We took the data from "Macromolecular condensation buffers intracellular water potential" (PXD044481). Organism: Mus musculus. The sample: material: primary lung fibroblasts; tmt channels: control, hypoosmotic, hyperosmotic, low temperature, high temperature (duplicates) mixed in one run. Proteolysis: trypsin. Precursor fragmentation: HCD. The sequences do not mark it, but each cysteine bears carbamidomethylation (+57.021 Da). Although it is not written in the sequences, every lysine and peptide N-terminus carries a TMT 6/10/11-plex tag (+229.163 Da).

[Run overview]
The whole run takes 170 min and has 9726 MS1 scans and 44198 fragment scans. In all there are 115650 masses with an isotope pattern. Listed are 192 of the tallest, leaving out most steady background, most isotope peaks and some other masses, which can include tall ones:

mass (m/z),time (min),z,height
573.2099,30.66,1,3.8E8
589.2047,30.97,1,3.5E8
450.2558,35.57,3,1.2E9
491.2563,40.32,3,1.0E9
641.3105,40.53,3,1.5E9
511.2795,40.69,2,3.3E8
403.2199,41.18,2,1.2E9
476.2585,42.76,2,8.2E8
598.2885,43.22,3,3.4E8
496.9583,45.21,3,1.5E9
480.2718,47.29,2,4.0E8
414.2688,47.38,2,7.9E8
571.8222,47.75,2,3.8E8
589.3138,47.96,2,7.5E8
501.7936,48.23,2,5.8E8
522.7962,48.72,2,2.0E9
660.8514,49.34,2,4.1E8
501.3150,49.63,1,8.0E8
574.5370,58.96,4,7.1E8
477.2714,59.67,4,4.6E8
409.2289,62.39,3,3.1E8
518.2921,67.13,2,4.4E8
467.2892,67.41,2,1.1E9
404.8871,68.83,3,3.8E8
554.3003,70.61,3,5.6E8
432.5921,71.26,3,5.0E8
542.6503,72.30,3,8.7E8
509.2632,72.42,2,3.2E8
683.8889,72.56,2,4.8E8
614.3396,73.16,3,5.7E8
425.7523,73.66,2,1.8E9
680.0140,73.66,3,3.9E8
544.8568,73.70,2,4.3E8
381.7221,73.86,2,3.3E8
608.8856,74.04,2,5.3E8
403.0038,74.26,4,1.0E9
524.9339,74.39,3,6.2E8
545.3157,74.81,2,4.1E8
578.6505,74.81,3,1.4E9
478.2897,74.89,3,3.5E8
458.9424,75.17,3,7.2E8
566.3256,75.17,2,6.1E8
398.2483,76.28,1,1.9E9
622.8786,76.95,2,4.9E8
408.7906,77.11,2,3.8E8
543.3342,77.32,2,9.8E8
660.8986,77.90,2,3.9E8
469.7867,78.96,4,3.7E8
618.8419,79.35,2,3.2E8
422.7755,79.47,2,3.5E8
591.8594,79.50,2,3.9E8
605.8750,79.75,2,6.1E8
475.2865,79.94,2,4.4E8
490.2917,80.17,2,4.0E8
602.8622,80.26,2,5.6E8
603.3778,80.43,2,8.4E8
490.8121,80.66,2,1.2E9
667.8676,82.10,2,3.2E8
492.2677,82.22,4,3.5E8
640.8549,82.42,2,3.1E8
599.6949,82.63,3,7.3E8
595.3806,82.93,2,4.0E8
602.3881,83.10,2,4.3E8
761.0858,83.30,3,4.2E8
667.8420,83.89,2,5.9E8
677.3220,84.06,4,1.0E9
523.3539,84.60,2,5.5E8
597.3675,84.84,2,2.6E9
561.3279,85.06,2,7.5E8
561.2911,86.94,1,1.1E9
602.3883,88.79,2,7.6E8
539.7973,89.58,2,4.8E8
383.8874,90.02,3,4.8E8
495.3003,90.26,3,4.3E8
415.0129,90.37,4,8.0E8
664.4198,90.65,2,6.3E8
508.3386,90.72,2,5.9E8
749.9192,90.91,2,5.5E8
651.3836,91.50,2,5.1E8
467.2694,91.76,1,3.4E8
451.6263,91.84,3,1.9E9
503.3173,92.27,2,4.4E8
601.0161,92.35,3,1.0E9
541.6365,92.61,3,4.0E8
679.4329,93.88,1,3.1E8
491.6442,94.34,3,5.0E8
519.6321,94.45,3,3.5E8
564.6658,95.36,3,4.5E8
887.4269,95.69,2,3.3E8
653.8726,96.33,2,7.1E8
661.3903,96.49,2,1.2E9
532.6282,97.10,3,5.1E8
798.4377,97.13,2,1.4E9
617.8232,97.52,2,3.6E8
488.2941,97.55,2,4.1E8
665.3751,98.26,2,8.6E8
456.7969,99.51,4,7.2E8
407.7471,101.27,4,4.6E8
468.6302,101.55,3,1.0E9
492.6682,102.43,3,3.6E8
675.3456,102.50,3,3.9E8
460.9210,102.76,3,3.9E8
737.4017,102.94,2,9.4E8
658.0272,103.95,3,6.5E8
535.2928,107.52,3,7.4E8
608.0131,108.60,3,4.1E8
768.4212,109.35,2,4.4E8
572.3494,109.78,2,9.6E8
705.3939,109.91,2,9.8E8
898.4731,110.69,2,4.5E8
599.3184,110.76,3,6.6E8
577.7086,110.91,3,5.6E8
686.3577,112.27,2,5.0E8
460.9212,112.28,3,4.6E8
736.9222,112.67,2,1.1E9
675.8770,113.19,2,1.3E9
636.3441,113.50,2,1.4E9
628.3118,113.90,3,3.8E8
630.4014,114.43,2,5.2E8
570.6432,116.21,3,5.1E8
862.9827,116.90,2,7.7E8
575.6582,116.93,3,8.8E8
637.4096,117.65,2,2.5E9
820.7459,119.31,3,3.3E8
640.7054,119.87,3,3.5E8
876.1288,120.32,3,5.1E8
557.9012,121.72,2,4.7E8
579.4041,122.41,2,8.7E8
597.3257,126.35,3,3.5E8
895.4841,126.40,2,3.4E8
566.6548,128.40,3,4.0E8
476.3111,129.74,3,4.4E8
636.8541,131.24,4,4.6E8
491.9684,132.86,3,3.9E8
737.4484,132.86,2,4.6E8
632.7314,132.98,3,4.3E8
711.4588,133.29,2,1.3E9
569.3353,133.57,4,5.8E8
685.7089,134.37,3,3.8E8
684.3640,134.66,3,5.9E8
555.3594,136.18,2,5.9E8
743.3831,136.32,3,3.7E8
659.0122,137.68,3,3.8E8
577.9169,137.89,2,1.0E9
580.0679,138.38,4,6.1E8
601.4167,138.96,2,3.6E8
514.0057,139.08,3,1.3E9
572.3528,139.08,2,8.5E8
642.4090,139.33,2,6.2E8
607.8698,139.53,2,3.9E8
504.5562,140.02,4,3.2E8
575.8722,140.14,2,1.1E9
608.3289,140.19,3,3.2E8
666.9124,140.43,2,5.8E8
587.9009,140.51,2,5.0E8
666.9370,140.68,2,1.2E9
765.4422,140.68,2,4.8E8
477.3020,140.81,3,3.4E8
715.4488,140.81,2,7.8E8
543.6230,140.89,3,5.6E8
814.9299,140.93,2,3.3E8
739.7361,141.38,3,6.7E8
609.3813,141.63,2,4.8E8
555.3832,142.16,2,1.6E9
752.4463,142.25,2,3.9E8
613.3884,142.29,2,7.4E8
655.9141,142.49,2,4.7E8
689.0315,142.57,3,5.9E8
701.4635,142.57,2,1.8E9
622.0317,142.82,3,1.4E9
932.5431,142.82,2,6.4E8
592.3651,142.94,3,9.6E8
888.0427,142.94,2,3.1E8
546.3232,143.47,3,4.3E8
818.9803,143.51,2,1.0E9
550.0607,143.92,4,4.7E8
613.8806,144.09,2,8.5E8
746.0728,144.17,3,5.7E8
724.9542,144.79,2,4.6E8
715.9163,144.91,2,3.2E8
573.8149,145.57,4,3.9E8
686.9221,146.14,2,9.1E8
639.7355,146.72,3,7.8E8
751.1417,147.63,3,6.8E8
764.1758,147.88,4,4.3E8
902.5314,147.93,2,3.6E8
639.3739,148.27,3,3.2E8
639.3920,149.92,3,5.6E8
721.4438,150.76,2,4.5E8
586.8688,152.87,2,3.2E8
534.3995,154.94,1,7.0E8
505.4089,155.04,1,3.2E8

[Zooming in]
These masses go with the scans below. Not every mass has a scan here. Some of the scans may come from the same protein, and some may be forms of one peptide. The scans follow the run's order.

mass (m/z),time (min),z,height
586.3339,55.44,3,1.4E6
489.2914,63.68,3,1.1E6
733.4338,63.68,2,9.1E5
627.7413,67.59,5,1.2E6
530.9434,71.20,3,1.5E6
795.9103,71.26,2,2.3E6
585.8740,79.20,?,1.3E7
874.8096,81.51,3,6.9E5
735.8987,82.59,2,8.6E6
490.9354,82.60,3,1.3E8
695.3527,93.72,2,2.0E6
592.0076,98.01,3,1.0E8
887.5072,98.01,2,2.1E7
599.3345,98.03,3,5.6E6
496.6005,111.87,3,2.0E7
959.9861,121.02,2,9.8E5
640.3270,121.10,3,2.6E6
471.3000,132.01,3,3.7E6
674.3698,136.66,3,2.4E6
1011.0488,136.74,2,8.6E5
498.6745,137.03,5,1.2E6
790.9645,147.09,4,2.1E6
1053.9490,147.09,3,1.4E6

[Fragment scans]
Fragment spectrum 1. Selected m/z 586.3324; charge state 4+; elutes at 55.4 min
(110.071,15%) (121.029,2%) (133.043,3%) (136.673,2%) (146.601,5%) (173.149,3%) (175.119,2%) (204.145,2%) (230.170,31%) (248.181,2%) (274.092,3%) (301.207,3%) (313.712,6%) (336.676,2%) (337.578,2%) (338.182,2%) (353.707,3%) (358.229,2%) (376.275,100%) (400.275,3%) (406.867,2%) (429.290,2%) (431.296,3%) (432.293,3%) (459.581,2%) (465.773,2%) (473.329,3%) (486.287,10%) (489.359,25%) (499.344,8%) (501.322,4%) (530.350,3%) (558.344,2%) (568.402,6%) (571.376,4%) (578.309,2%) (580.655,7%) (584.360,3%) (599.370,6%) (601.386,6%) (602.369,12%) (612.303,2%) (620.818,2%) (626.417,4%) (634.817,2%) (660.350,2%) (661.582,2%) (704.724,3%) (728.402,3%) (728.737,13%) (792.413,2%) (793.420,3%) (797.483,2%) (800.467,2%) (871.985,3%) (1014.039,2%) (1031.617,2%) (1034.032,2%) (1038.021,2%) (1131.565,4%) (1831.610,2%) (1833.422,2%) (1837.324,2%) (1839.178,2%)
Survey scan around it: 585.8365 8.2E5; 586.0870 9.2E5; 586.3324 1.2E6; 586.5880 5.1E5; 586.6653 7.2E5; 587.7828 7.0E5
Sequences that fit: none found

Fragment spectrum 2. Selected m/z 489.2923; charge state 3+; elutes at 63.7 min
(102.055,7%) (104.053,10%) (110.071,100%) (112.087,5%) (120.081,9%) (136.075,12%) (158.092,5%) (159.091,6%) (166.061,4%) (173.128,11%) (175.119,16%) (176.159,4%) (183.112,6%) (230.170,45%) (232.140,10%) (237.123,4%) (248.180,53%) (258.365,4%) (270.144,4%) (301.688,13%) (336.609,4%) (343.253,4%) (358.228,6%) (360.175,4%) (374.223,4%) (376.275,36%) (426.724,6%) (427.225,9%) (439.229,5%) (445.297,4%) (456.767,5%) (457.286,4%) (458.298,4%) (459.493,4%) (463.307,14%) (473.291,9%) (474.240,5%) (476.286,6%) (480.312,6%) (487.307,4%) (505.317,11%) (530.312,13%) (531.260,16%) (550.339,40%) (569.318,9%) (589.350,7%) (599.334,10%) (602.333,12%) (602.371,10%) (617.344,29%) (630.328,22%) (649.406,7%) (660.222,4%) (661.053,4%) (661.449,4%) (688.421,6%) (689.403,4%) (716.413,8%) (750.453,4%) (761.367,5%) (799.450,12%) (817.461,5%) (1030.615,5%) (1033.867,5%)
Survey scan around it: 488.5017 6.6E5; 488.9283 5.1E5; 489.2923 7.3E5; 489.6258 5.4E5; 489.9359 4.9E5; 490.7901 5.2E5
Sequences that fit:
- GSVGSVTVSSK: 0.99
Source protein: Protein EFR3 homolog A (Efr3a, Q8BG67)
Peaks accounted for:
  230.170 cleaved tag
  374.223 b2
  376.275 y1
  445.297 a3
  463.307 y2
  473.291 b3
  530.312 b4
  550.339 y3
  589.350 a5
  599.334 b5-H2O
  617.344 b5
  649.406 y4
  688.421 a6
  716.413 b6
  750.453 y5
  799.450 b7-H2O
  817.461 b7

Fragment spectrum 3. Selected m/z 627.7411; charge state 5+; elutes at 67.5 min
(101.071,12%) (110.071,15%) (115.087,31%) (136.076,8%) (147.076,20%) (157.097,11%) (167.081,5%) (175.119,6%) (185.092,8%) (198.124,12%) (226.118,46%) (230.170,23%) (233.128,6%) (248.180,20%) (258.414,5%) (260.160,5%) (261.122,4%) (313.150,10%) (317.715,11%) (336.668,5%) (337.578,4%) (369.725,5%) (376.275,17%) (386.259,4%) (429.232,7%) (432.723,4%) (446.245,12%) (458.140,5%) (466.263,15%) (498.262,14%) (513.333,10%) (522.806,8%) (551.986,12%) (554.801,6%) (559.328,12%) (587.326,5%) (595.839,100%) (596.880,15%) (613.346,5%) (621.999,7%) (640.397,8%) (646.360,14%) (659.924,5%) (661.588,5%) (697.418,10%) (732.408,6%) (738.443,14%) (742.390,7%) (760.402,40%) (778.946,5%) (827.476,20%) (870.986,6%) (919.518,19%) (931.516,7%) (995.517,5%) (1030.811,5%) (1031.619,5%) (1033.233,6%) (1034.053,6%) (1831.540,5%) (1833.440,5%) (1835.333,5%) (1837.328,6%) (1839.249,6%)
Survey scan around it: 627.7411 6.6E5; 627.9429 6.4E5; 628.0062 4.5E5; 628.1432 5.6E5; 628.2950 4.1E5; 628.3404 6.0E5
Sequences that fit:
- DTLSNPQSPQPSPYNSPKPQHK: 0.99
Source protein: E3 ubiquitin-protein ligase NEDD4-like (Nedd4l, Q8CFI0)
Peaks accounted for:
  101.071 imm(Q)
  110.071 imm(H)
  136.076 imm(Y)
  230.170 cleaved tag
  313.150 int. PQS
  369.725 y4++
  376.275 y1
  446.245 b2
  513.333 y2
  551.986 y10+++
  559.328 b3
  596.880 y6++
  613.346 y12+++
  640.397 y7++
  646.360 b4
  697.418 y8++
  732.408 a5
  738.443 y4
  742.390 b5-H2O
  760.402 b5
  778.946 y9++
  827.476 y10++
  870.986 y11++
  919.518 y12++

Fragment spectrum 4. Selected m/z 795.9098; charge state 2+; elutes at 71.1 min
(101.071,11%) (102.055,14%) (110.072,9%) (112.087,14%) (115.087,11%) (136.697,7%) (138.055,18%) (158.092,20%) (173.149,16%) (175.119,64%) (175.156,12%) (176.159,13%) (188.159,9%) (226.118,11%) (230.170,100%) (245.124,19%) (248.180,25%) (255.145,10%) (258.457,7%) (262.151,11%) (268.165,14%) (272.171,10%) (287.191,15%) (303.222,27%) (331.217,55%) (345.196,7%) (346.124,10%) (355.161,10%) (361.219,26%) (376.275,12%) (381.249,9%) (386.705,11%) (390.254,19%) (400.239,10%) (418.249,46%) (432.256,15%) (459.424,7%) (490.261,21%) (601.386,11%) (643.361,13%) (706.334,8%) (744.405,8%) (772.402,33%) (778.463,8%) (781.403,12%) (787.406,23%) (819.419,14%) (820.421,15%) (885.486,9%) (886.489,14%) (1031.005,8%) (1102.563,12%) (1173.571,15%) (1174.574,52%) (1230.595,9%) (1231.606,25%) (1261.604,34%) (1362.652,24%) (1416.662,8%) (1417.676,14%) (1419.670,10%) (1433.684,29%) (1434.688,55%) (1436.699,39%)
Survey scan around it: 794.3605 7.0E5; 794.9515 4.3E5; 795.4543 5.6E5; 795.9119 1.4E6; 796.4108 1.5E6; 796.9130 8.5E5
Sequences that fit:
- TSPQELSEEVSR: 0.99
Source protein: E3 ubiquitin-protein ligase NEDD4-like (Nedd4l, Q8CFI0)
Peaks accounted for:
  101.071 imm(Q)
  102.055 imm(E)
  112.087 imm(R-NH3)
  158.092 y1-NH3
  175.119 y1
  230.170 cleaved tag
  245.124 y2-NH3
  262.151 y2
  303.222 a1
  331.217 b1
  346.124 int. SEE
  355.161 int. PQE
  361.219 y3
  390.254 a2
  400.239 b2-H2O
  418.249 b2
  490.261 y4
  643.361 b4
  706.334 y6
  744.405 a5
  772.402 b5
  819.419 y7
  820.421 y7 M+1
  885.486 b6
  1173.571 y10
  1230.595 b9

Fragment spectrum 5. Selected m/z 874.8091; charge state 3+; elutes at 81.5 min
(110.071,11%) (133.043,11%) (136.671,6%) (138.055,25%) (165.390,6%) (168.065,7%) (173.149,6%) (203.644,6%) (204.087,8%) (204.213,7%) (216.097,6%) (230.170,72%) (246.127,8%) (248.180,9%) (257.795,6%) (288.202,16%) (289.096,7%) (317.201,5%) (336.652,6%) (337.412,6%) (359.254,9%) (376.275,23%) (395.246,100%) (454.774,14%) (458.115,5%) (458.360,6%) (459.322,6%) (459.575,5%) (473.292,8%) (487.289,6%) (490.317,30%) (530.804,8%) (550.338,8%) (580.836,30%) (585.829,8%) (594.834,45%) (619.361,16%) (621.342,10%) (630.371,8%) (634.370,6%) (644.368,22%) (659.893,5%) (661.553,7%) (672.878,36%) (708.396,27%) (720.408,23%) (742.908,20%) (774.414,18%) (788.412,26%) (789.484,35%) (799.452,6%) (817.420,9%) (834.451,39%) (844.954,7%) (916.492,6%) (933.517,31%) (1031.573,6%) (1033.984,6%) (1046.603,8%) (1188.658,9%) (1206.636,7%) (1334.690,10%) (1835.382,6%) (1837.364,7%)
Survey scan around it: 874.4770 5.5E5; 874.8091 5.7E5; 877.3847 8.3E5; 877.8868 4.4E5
Sequences that fit: unassigned

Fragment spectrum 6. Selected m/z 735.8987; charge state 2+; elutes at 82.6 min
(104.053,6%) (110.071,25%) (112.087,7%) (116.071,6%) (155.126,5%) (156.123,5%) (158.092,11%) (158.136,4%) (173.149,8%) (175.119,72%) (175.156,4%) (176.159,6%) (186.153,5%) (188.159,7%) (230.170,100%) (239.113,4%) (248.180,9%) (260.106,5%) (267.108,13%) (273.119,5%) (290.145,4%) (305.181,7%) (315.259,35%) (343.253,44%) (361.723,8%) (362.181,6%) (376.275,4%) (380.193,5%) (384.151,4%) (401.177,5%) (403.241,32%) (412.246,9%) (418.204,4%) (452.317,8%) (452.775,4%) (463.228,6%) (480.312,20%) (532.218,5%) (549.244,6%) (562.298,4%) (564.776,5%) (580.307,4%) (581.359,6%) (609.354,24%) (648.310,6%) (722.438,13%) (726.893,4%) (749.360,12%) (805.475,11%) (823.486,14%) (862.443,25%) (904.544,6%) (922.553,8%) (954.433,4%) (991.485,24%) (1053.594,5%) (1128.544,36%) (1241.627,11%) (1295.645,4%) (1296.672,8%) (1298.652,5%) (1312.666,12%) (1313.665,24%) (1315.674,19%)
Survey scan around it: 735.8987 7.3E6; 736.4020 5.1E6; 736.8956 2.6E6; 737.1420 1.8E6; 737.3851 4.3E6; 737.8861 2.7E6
Sequences that fit:
- LHELTVMQDR: 0.99
Source protein: Kinesin-1 heavy chain (Kif5b, Q61768)
Peaks accounted for:
  104.053 imm(M)
  110.071 imm(H)
  112.087 imm(R-NH3)
  158.092 y1-NH3
  175.119 y1
  230.170 cleaved tag
  239.113 int. HE-CO
  260.106 int. MQ
  267.108 int. HE
  273.119 y2-NH3
  290.145 y2
  315.259 a1
  343.253 b1
  362.181 int. HEL-H2O
  380.193 int. HEL
  401.177 y3-NH3
  403.241 b5-H2O++
  412.246 b5++
  418.204 y3
  452.317 a2
  452.775 b6-H2O++
  480.312 b2
  532.218 y4-NH3
  549.244 y4
  564.776 y9++
  581.359 a3
  609.354 b3
  648.310 y5
  722.438 b4
  726.893 p-H2O++
  749.360 y6
  805.475 b5-H2O
  823.486 b5
  862.443 y7
  904.544 b6-H2O
  922.553 b6
  991.485 y8
  1053.594 b7
  1128.544 y9
  1296.672 b9

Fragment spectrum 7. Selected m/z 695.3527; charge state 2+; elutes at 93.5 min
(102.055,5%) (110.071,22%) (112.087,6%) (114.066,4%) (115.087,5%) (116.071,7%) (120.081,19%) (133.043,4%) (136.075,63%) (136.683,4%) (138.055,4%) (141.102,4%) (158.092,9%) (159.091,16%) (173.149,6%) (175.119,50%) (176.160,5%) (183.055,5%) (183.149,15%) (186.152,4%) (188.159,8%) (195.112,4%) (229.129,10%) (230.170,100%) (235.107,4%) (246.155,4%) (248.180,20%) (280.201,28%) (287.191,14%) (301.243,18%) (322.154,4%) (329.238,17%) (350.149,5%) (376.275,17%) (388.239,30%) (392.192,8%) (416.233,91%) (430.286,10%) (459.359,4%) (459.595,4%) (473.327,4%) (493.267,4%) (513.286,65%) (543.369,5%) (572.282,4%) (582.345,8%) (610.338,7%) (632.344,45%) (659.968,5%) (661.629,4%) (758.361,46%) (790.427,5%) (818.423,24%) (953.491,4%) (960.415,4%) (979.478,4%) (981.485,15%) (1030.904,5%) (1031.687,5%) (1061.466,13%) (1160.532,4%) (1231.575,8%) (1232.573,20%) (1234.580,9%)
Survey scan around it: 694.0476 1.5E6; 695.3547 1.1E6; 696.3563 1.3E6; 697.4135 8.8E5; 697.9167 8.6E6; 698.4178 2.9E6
Sequences that fit:
- VTSDWYYAR: 0.99
Source protein: FYVE and coiled-coil domain-containing protein 1 (Fyco1, Q8VDC1)
Peaks accounted for:
  112.087 imm(R-NH3)
  136.075 imm(Y)
  158.092 y1-NH3
  159.091 imm(W)
  175.119 y1
  229.129 y2-NH3
  230.170 cleaved tag
  246.155 y2
  301.243 a1
  329.238 b1
  392.192 y3-NH3
  430.286 b2
  572.282 y4
  632.344 b4
  758.361 y5
  790.427 a5
  818.423 b5
  953.491 a6
  960.415 y7
  981.485 b6
  1061.466 y8

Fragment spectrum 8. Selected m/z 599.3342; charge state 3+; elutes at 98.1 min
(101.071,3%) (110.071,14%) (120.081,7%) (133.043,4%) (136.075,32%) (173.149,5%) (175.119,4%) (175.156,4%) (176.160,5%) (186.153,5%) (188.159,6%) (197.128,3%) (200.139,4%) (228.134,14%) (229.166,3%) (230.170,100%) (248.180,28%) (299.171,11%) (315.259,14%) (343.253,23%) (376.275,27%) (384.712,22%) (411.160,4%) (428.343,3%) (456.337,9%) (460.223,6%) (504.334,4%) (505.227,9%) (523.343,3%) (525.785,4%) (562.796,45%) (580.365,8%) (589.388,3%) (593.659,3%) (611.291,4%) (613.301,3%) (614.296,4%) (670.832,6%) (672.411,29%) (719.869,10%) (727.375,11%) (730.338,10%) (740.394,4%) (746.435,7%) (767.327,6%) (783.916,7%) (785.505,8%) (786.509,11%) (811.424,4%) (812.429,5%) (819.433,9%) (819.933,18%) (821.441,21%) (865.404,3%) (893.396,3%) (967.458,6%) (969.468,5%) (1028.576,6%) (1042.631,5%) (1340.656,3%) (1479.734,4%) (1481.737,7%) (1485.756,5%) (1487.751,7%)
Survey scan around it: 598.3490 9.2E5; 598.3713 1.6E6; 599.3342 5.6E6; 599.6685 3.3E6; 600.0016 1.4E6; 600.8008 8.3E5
Sequences that fit:
- LITDLQDQNQK with a sodium ion in place of a proton (+21.982 Da); the site is not settled: 0.90
Source protein: Kinesin-1 heavy chain (Kif5b, Q61768)
Peaks accounted for:
  101.071 imm(Q)
  230.170 cleaved tag
  315.259 a1
  343.253 b1
  376.275 y1
  428.343 a2
  456.337 b2
  504.334 y2
  562.796 y7++
  593.659 p-NH3+++
  670.832 y9++
  672.411 b4
  727.375 y10++
  746.435 y4
  1340.656 y9

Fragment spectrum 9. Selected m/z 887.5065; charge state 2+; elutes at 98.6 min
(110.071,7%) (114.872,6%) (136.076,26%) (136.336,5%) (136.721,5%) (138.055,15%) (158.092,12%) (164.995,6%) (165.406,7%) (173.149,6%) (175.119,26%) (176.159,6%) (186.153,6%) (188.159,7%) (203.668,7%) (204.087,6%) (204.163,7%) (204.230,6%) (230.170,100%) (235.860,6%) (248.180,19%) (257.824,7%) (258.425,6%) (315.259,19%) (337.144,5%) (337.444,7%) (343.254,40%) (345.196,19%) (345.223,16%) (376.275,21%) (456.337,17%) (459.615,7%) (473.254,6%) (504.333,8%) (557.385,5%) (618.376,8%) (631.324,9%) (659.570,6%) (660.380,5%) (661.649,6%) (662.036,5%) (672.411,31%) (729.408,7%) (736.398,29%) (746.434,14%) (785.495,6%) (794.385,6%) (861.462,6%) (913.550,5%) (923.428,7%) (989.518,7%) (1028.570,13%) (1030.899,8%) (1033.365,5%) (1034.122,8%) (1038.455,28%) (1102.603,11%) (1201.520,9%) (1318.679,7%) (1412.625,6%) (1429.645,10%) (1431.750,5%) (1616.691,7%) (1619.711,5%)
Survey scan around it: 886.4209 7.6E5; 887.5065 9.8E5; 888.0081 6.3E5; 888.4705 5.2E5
Compared with scan 8, this peptide measures about 21.98 Da lighter. Shared peaks include that scan's b1, b2, b4, y1, y2 and y4. Moved by the same mass: scan 8's y9 to 1318.679.
Sequences that fit:
- LITDLQDQNQK: 0.99
Source protein: Kinesin-1 heavy chain (Kif5b, Q61768)
Peaks accounted for:
  230.170 cleaved tag
  315.259 a1
  343.254 b1
  376.275 y1
  456.337 b2
  504.333 y2
  557.385 b3
  618.376 y3
  672.411 b4
  729.408 y4-NH3
  746.434 y4
  785.495 b5
  861.462 y5
  913.550 b6
  989.518 y6
  1102.603 y7
  1318.679 y9
  1431.750 y10

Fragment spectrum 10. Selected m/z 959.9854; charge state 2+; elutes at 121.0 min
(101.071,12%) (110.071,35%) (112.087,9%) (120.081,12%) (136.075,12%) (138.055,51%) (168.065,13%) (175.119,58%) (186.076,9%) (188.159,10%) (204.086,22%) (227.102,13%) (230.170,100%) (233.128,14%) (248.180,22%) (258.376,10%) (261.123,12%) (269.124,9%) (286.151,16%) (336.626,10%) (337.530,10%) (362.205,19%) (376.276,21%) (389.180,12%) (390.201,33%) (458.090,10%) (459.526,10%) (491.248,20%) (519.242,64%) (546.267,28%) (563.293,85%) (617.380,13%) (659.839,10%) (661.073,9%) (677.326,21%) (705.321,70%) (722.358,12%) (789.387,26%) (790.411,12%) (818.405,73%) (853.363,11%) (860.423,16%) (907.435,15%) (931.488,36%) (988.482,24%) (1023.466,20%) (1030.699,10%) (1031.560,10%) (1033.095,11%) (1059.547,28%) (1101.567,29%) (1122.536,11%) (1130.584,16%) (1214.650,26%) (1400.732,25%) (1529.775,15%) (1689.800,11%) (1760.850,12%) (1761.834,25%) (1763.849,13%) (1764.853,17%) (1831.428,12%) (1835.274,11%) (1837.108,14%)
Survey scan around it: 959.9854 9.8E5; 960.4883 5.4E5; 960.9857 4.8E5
Sequences that fit:
- CEWLIQAPEPYQR: 0.99
Source protein: Neuropilin-1 (Nrp1, P97333)
Peaks accounted for:
  101.071 imm(Q)
  112.087 imm(R-NH3)
  136.075 imm(Y)
  175.119 y1
  227.102 int. PE
  230.170 cleaved tag
  233.128 int. PY-CO
  261.123 int. PY
  286.151 y2-NH3
  362.205 a1
  389.180 int. PYQ
  390.201 b1
  491.248 a2
  519.242 b2
  546.267 y4-NH3
  563.293 y4
  677.326 a3
  705.321 b3
  789.387 y6
  790.411 a4
  818.405 b4
  860.423 y7
  931.488 b5
  988.482 y8
  1031.560 a6
  1059.547 b6
  1101.567 y9
  1130.584 b7
  1214.650 y10
  1400.732 y11
  1529.775 y12

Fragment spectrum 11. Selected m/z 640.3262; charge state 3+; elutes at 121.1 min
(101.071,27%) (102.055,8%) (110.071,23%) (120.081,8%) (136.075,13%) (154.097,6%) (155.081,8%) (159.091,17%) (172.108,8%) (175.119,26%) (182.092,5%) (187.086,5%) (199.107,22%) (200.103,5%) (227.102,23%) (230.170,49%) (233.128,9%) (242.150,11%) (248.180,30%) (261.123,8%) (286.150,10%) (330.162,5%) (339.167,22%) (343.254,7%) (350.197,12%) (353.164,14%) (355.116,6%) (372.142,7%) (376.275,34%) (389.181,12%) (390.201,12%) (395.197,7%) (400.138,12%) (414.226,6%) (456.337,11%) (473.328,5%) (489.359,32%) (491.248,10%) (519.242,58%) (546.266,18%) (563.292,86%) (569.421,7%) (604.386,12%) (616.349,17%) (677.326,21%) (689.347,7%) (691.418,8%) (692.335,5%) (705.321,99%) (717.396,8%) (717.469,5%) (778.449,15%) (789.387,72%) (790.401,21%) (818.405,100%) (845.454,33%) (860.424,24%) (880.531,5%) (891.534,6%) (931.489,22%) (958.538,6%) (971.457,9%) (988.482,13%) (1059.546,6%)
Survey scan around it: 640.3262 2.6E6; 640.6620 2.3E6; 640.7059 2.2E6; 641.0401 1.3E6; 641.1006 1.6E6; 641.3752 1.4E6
The same neutral mass as scan 10, in a different charge state and at about the same time. The peaks in common include that scan's b4, b5, b6, y1, y4, y6, y7 and y8.
Sequences that fit:
- CEWLIQAPEPYQR: 0.99
Source protein: Neuropilin-1 (Nrp1, P97333)
Peaks accounted for:
  101.071 imm(Q)
  102.055 imm(E)
  136.075 imm(Y)
  159.091 imm(W)
  172.108 int. QA-CO
  175.119 y1
  199.107 int. PE-CO
  200.103 int. QA
  227.102 int. PE
  230.170 cleaved tag
  233.128 int. PY-CO
  242.150 int. IQ
  261.123 int. PY
  286.150 y2-NH3
  389.181 int. PYQ
  390.201 b1
  395.197 y6++
  491.248 a2
  519.242 b2
  546.266 y4-NH3
  563.292 y4
  677.326 a3
  692.335 y5
  705.321 b3
  789.387 y6
  818.405 b4
  860.424 y7
  931.489 b5
  971.457 y8-NH3
  988.482 y8
  1059.546 b6
Probably co-isolated: SLGETQLALSSDLK, charge 3, m/z 640.71; its peaks: y1 376.275, y2 489.359, y3 604.386, b4 616.349, y4 691.418, b5 717.396, y5 778.449, b6 845.454, y6 891.534, b7 958.538

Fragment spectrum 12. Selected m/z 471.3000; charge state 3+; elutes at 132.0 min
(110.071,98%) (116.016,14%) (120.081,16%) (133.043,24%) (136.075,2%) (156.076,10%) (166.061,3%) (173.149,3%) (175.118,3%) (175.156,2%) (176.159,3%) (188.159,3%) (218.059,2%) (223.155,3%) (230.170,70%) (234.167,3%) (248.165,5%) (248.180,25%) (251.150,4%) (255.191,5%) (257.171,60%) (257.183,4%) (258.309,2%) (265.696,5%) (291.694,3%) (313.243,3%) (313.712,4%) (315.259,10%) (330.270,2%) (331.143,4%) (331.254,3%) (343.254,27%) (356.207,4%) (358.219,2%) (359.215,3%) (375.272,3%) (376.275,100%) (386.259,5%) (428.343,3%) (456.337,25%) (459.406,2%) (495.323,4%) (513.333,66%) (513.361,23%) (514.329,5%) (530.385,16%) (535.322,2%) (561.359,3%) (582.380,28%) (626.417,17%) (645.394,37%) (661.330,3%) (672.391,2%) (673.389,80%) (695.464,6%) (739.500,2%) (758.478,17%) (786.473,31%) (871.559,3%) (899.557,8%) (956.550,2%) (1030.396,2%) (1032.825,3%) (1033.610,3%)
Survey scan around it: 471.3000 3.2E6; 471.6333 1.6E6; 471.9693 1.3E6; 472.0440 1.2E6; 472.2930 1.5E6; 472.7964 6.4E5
Sequences that fit:
- LLGCLLHK: 0.99
Source protein: Zinc finger FYVE domain-containing protein 26 (Zfyve26, Q5DU37)
Peaks accounted for:
  110.071 imm(H)
  133.043 imm(C(cam))
  218.059 int. GC
  223.155 int. LH-CO
  230.170 cleaved tag
  251.150 int. LH
  257.171 y2++
  313.712 y3++
  315.259 a1
  331.143 int. LGC
  343.254 b1
  376.275 y1
  428.343 a2
  456.337 b2
  495.323 y2-H2O
  513.333 y2
  513.361 b3
  535.322 y7++
  626.417 y3
  645.394 a4
  673.389 b4
  739.500 y4
  758.478 a5
  786.473 b5
  871.559 a6
  899.557 b6
  956.550 y6

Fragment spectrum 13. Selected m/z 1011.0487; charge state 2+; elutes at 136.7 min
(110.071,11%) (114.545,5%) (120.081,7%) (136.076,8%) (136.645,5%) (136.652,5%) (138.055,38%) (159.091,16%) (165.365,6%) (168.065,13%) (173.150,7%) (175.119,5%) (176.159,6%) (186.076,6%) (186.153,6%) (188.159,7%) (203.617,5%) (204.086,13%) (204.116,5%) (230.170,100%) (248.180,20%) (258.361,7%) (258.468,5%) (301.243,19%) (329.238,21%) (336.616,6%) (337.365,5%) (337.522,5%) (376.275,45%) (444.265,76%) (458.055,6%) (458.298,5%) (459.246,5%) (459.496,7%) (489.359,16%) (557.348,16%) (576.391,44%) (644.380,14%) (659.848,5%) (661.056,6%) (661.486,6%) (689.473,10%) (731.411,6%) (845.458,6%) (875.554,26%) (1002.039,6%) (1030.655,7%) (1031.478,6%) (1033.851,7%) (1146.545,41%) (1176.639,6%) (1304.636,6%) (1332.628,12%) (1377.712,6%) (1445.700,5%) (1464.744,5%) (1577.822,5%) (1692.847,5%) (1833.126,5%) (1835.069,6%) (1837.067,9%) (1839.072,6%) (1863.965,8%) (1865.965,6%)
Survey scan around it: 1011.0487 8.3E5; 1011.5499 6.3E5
Sequences that fit:
- VDISSNGEDWISLK: 0.99
Source protein: Neuropilin-1 (Nrp1, P97333)
Peaks accounted for:
  159.091 imm(W)
  230.170 cleaved tag
  301.243 a1
  329.238 b1
  376.275 y1
  444.265 b2
  489.359 y2
  557.348 b3
  576.391 y3
  644.380 b4
  689.473 y4
  731.411 b5
  845.458 b6
  875.554 y5
  1002.039 p-H2O++
  1146.545 b9
  1176.639 y8
  1304.636 a10
  1332.628 b10
  1377.712 y10
  1445.700 b11
  1464.744 y11
  1577.822 y12
  1692.847 y13

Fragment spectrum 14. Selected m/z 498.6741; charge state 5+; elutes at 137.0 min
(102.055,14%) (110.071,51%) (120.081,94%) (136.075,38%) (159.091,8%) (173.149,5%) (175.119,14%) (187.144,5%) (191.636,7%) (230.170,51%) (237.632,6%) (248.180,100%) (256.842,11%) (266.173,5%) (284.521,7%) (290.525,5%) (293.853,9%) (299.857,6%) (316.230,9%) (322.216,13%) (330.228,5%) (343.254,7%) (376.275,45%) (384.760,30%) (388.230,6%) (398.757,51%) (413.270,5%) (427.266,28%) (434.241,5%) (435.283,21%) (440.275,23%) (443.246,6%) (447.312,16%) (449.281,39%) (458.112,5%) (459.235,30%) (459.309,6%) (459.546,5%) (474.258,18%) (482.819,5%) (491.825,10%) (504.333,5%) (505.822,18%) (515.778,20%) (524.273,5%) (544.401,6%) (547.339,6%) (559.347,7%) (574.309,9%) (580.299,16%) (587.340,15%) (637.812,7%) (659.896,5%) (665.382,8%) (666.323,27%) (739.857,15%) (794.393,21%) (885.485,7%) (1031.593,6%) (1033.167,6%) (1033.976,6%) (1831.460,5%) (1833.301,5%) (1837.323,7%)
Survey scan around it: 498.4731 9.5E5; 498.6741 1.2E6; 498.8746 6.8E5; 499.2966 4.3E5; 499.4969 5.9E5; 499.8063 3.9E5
Sequences that fit: none found

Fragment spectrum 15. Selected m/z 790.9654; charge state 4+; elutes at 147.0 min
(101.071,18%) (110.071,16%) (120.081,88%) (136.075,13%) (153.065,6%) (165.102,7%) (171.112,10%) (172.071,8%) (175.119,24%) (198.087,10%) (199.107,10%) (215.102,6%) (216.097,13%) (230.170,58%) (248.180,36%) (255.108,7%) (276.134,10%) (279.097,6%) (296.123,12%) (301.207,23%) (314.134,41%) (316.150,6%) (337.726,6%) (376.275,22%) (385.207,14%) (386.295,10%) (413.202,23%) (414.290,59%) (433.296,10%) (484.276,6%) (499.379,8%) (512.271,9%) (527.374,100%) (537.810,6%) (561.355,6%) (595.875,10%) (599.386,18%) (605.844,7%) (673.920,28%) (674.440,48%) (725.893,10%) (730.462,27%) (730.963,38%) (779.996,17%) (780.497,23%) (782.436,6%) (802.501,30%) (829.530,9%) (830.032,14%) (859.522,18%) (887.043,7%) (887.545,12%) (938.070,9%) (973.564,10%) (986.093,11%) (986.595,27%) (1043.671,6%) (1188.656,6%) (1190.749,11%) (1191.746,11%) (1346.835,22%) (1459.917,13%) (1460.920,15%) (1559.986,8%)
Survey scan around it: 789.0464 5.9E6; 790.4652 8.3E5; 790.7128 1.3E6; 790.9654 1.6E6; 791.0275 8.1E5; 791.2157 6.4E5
Sequences that fit:
- AIIFQGNTNPTDVVLGVFSKPLITR picked at isotope +2: 0.99
Source protein: Neuropilin-1 (Nrp1, P97333)
Peaks accounted for:
  101.071 imm(Q)
  120.081 imm(F)
  171.112 int. LG
  172.071 int. GN
  175.119 y1
  198.087 int. NT-H2O
  199.107 int. PT
  215.102 int. DV
  216.097 int. NT
  230.170 cleaved tag
  276.134 int. FQ
  296.123 int. PTD-H2O
  301.207 b1
  314.134 int. PTD
  316.150 int. TDV
  386.295 a2
  413.202 int. PTDV
  414.290 b2
  499.379 a3
  512.271 int. PTDVV
  527.374 b3
  595.875 y8++
  599.386 y5
  673.920 y10++
  674.440 b4
  730.462 y11++
  730.963 y11++ M+1
  779.996 y12++
  780.497 y12++ M+1
  802.501 b5
  829.530 y13++
  830.032 y13++ M+1
  859.522 b6
  887.043 y14++
  887.545 y14++ M+1
  973.564 b7
  986.093 y16++
  986.595 y16++ M+1
  1043.671 y7
  1188.656 b9
  1190.749 y8
  1191.746 y8 M+1
  1346.835 y10
  1459.917 y11
  1460.920 y11 M+1

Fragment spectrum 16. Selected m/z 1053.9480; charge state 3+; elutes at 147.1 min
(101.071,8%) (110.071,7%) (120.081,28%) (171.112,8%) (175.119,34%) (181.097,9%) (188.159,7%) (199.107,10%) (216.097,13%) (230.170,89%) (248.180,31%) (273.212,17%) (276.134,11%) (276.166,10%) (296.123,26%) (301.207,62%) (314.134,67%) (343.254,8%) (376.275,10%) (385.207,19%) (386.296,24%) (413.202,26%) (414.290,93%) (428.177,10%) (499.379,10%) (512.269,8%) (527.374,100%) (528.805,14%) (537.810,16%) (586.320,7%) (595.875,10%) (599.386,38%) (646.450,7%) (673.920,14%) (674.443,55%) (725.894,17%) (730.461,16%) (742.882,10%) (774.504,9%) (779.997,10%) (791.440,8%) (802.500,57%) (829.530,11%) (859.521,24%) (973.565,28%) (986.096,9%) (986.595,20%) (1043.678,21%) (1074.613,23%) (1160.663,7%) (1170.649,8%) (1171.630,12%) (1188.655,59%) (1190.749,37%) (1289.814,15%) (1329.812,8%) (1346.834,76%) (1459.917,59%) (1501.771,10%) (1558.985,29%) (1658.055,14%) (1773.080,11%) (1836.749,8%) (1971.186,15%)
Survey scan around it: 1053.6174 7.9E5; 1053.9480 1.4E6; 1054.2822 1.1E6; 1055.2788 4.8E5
Sequences that fit:
- AIIFQGNTNPTDVVLGVFSKPLITR picked at isotope +1: 0.99
Source protein: Neuropilin-1 (Nrp1, P97333)
Peaks accounted for:
  101.071 imm(Q)
  120.081 imm(F)
  171.112 int. LG
  175.119 y1
  181.097 int. PT-H2O
  199.107 int. PT
  216.097 int. NT
  230.170 cleaved tag
  273.212 a1
  276.134 int. FQ
  276.166 y2
  296.123 int. PTD-H2O
  301.207 b1
  314.134 int. PTD
  386.296 a2
  413.202 int. PTDV
  414.290 b2
  428.177 int. NPTD
  499.379 a3
  512.269 int. PTDVV
  527.374 b3
  595.875 y8++
  599.386 y5
  646.450 a4
  673.920 y10++
  674.443 b4
  730.461 y11++
  774.504 a5
  779.997 y12++
  802.500 b5
  829.530 y13++
  859.521 b6
  973.565 b7
  986.096 y16++
  986.595 y16++ M+1
  1043.678 y7
  1074.613 b8
  1160.663 a9
  1170.649 b9-H2O
  1171.630 b9-NH3
  1188.655 b9
  1190.749 y8
  1289.814 y9
  1329.812 y10-NH3
  1346.834 y10
  1459.917 y11
  1501.771 b12
  1558.985 y12
  1658.055 y13
  1773.080 y14
  1971.186 y16

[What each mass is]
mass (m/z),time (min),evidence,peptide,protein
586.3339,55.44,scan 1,unknown,-
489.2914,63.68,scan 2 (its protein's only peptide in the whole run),GSVGSVTVSSK,Efr3a (rests on one peptide)
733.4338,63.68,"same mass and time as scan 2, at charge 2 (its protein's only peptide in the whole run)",GSVGSVTVSSK,Efr3a (rests on one peptide)
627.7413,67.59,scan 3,DTLSNPQSPQPSPYNSPKPQHK,Nedd4l
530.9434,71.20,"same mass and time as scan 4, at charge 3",TSPQELSEEVSR,Nedd4l
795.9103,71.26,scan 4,TSPQELSEEVSR,Nedd4l
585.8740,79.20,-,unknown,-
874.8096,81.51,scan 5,unknown,-
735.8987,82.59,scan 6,LHELTVMQDR,Kif5b
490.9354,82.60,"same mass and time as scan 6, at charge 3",LHELTVMQDR,Kif5b
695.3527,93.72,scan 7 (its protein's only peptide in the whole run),VTSDWYYAR,Fyco1 (rests on one peptide)
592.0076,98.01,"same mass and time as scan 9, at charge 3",LITDLQDQNQK,Kif5b
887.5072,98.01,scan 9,LITDLQDQNQK,Kif5b
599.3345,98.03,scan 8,"LITDLQDQNQK, carrying a sodium ion in place of a proton (+21.982 Da) at an undetermined site",Kif5b
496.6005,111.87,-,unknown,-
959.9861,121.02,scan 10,CEWLIQAPEPYQR,Nrp1
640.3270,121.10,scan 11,CEWLIQAPEPYQR,Nrp1
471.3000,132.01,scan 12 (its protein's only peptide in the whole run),LLGCLLHK,Zfyve26 (rests on one peptide)
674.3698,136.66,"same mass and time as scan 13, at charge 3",VDISSNGEDWISLK,Nrp1
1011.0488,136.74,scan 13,VDISSNGEDWISLK,Nrp1
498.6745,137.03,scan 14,unknown,-
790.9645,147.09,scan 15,AIIFQGNTNPTDVVLGVFSKPLITR picked at isotope +2,Nrp1
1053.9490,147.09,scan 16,AIIFQGNTNPTDVVLGVFSKPLITR picked at isotope +1,Nrp1

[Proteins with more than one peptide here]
- Scans 3 and 4: 2 peptides of E3 ubiquitin-protein ligase NEDD4-like (Nedd4l, Q8CFI0). These scans cover residues 331-342 and 501-522 of its 1004 residues.
- Scans 6, 8 and 9: 2 peptides of Kinesin-1 heavy chain (Kif5b, Q61768). These scans cover residues 729-739 and 765-774 of its 963 residues.
- Scans 10, 11, 13, 15 and 16: 3 peptides of Neuropilin-1 (Nrp1, P97333). These scans cover residues 54-66, 360-373 and 378-402 of its 923 residues.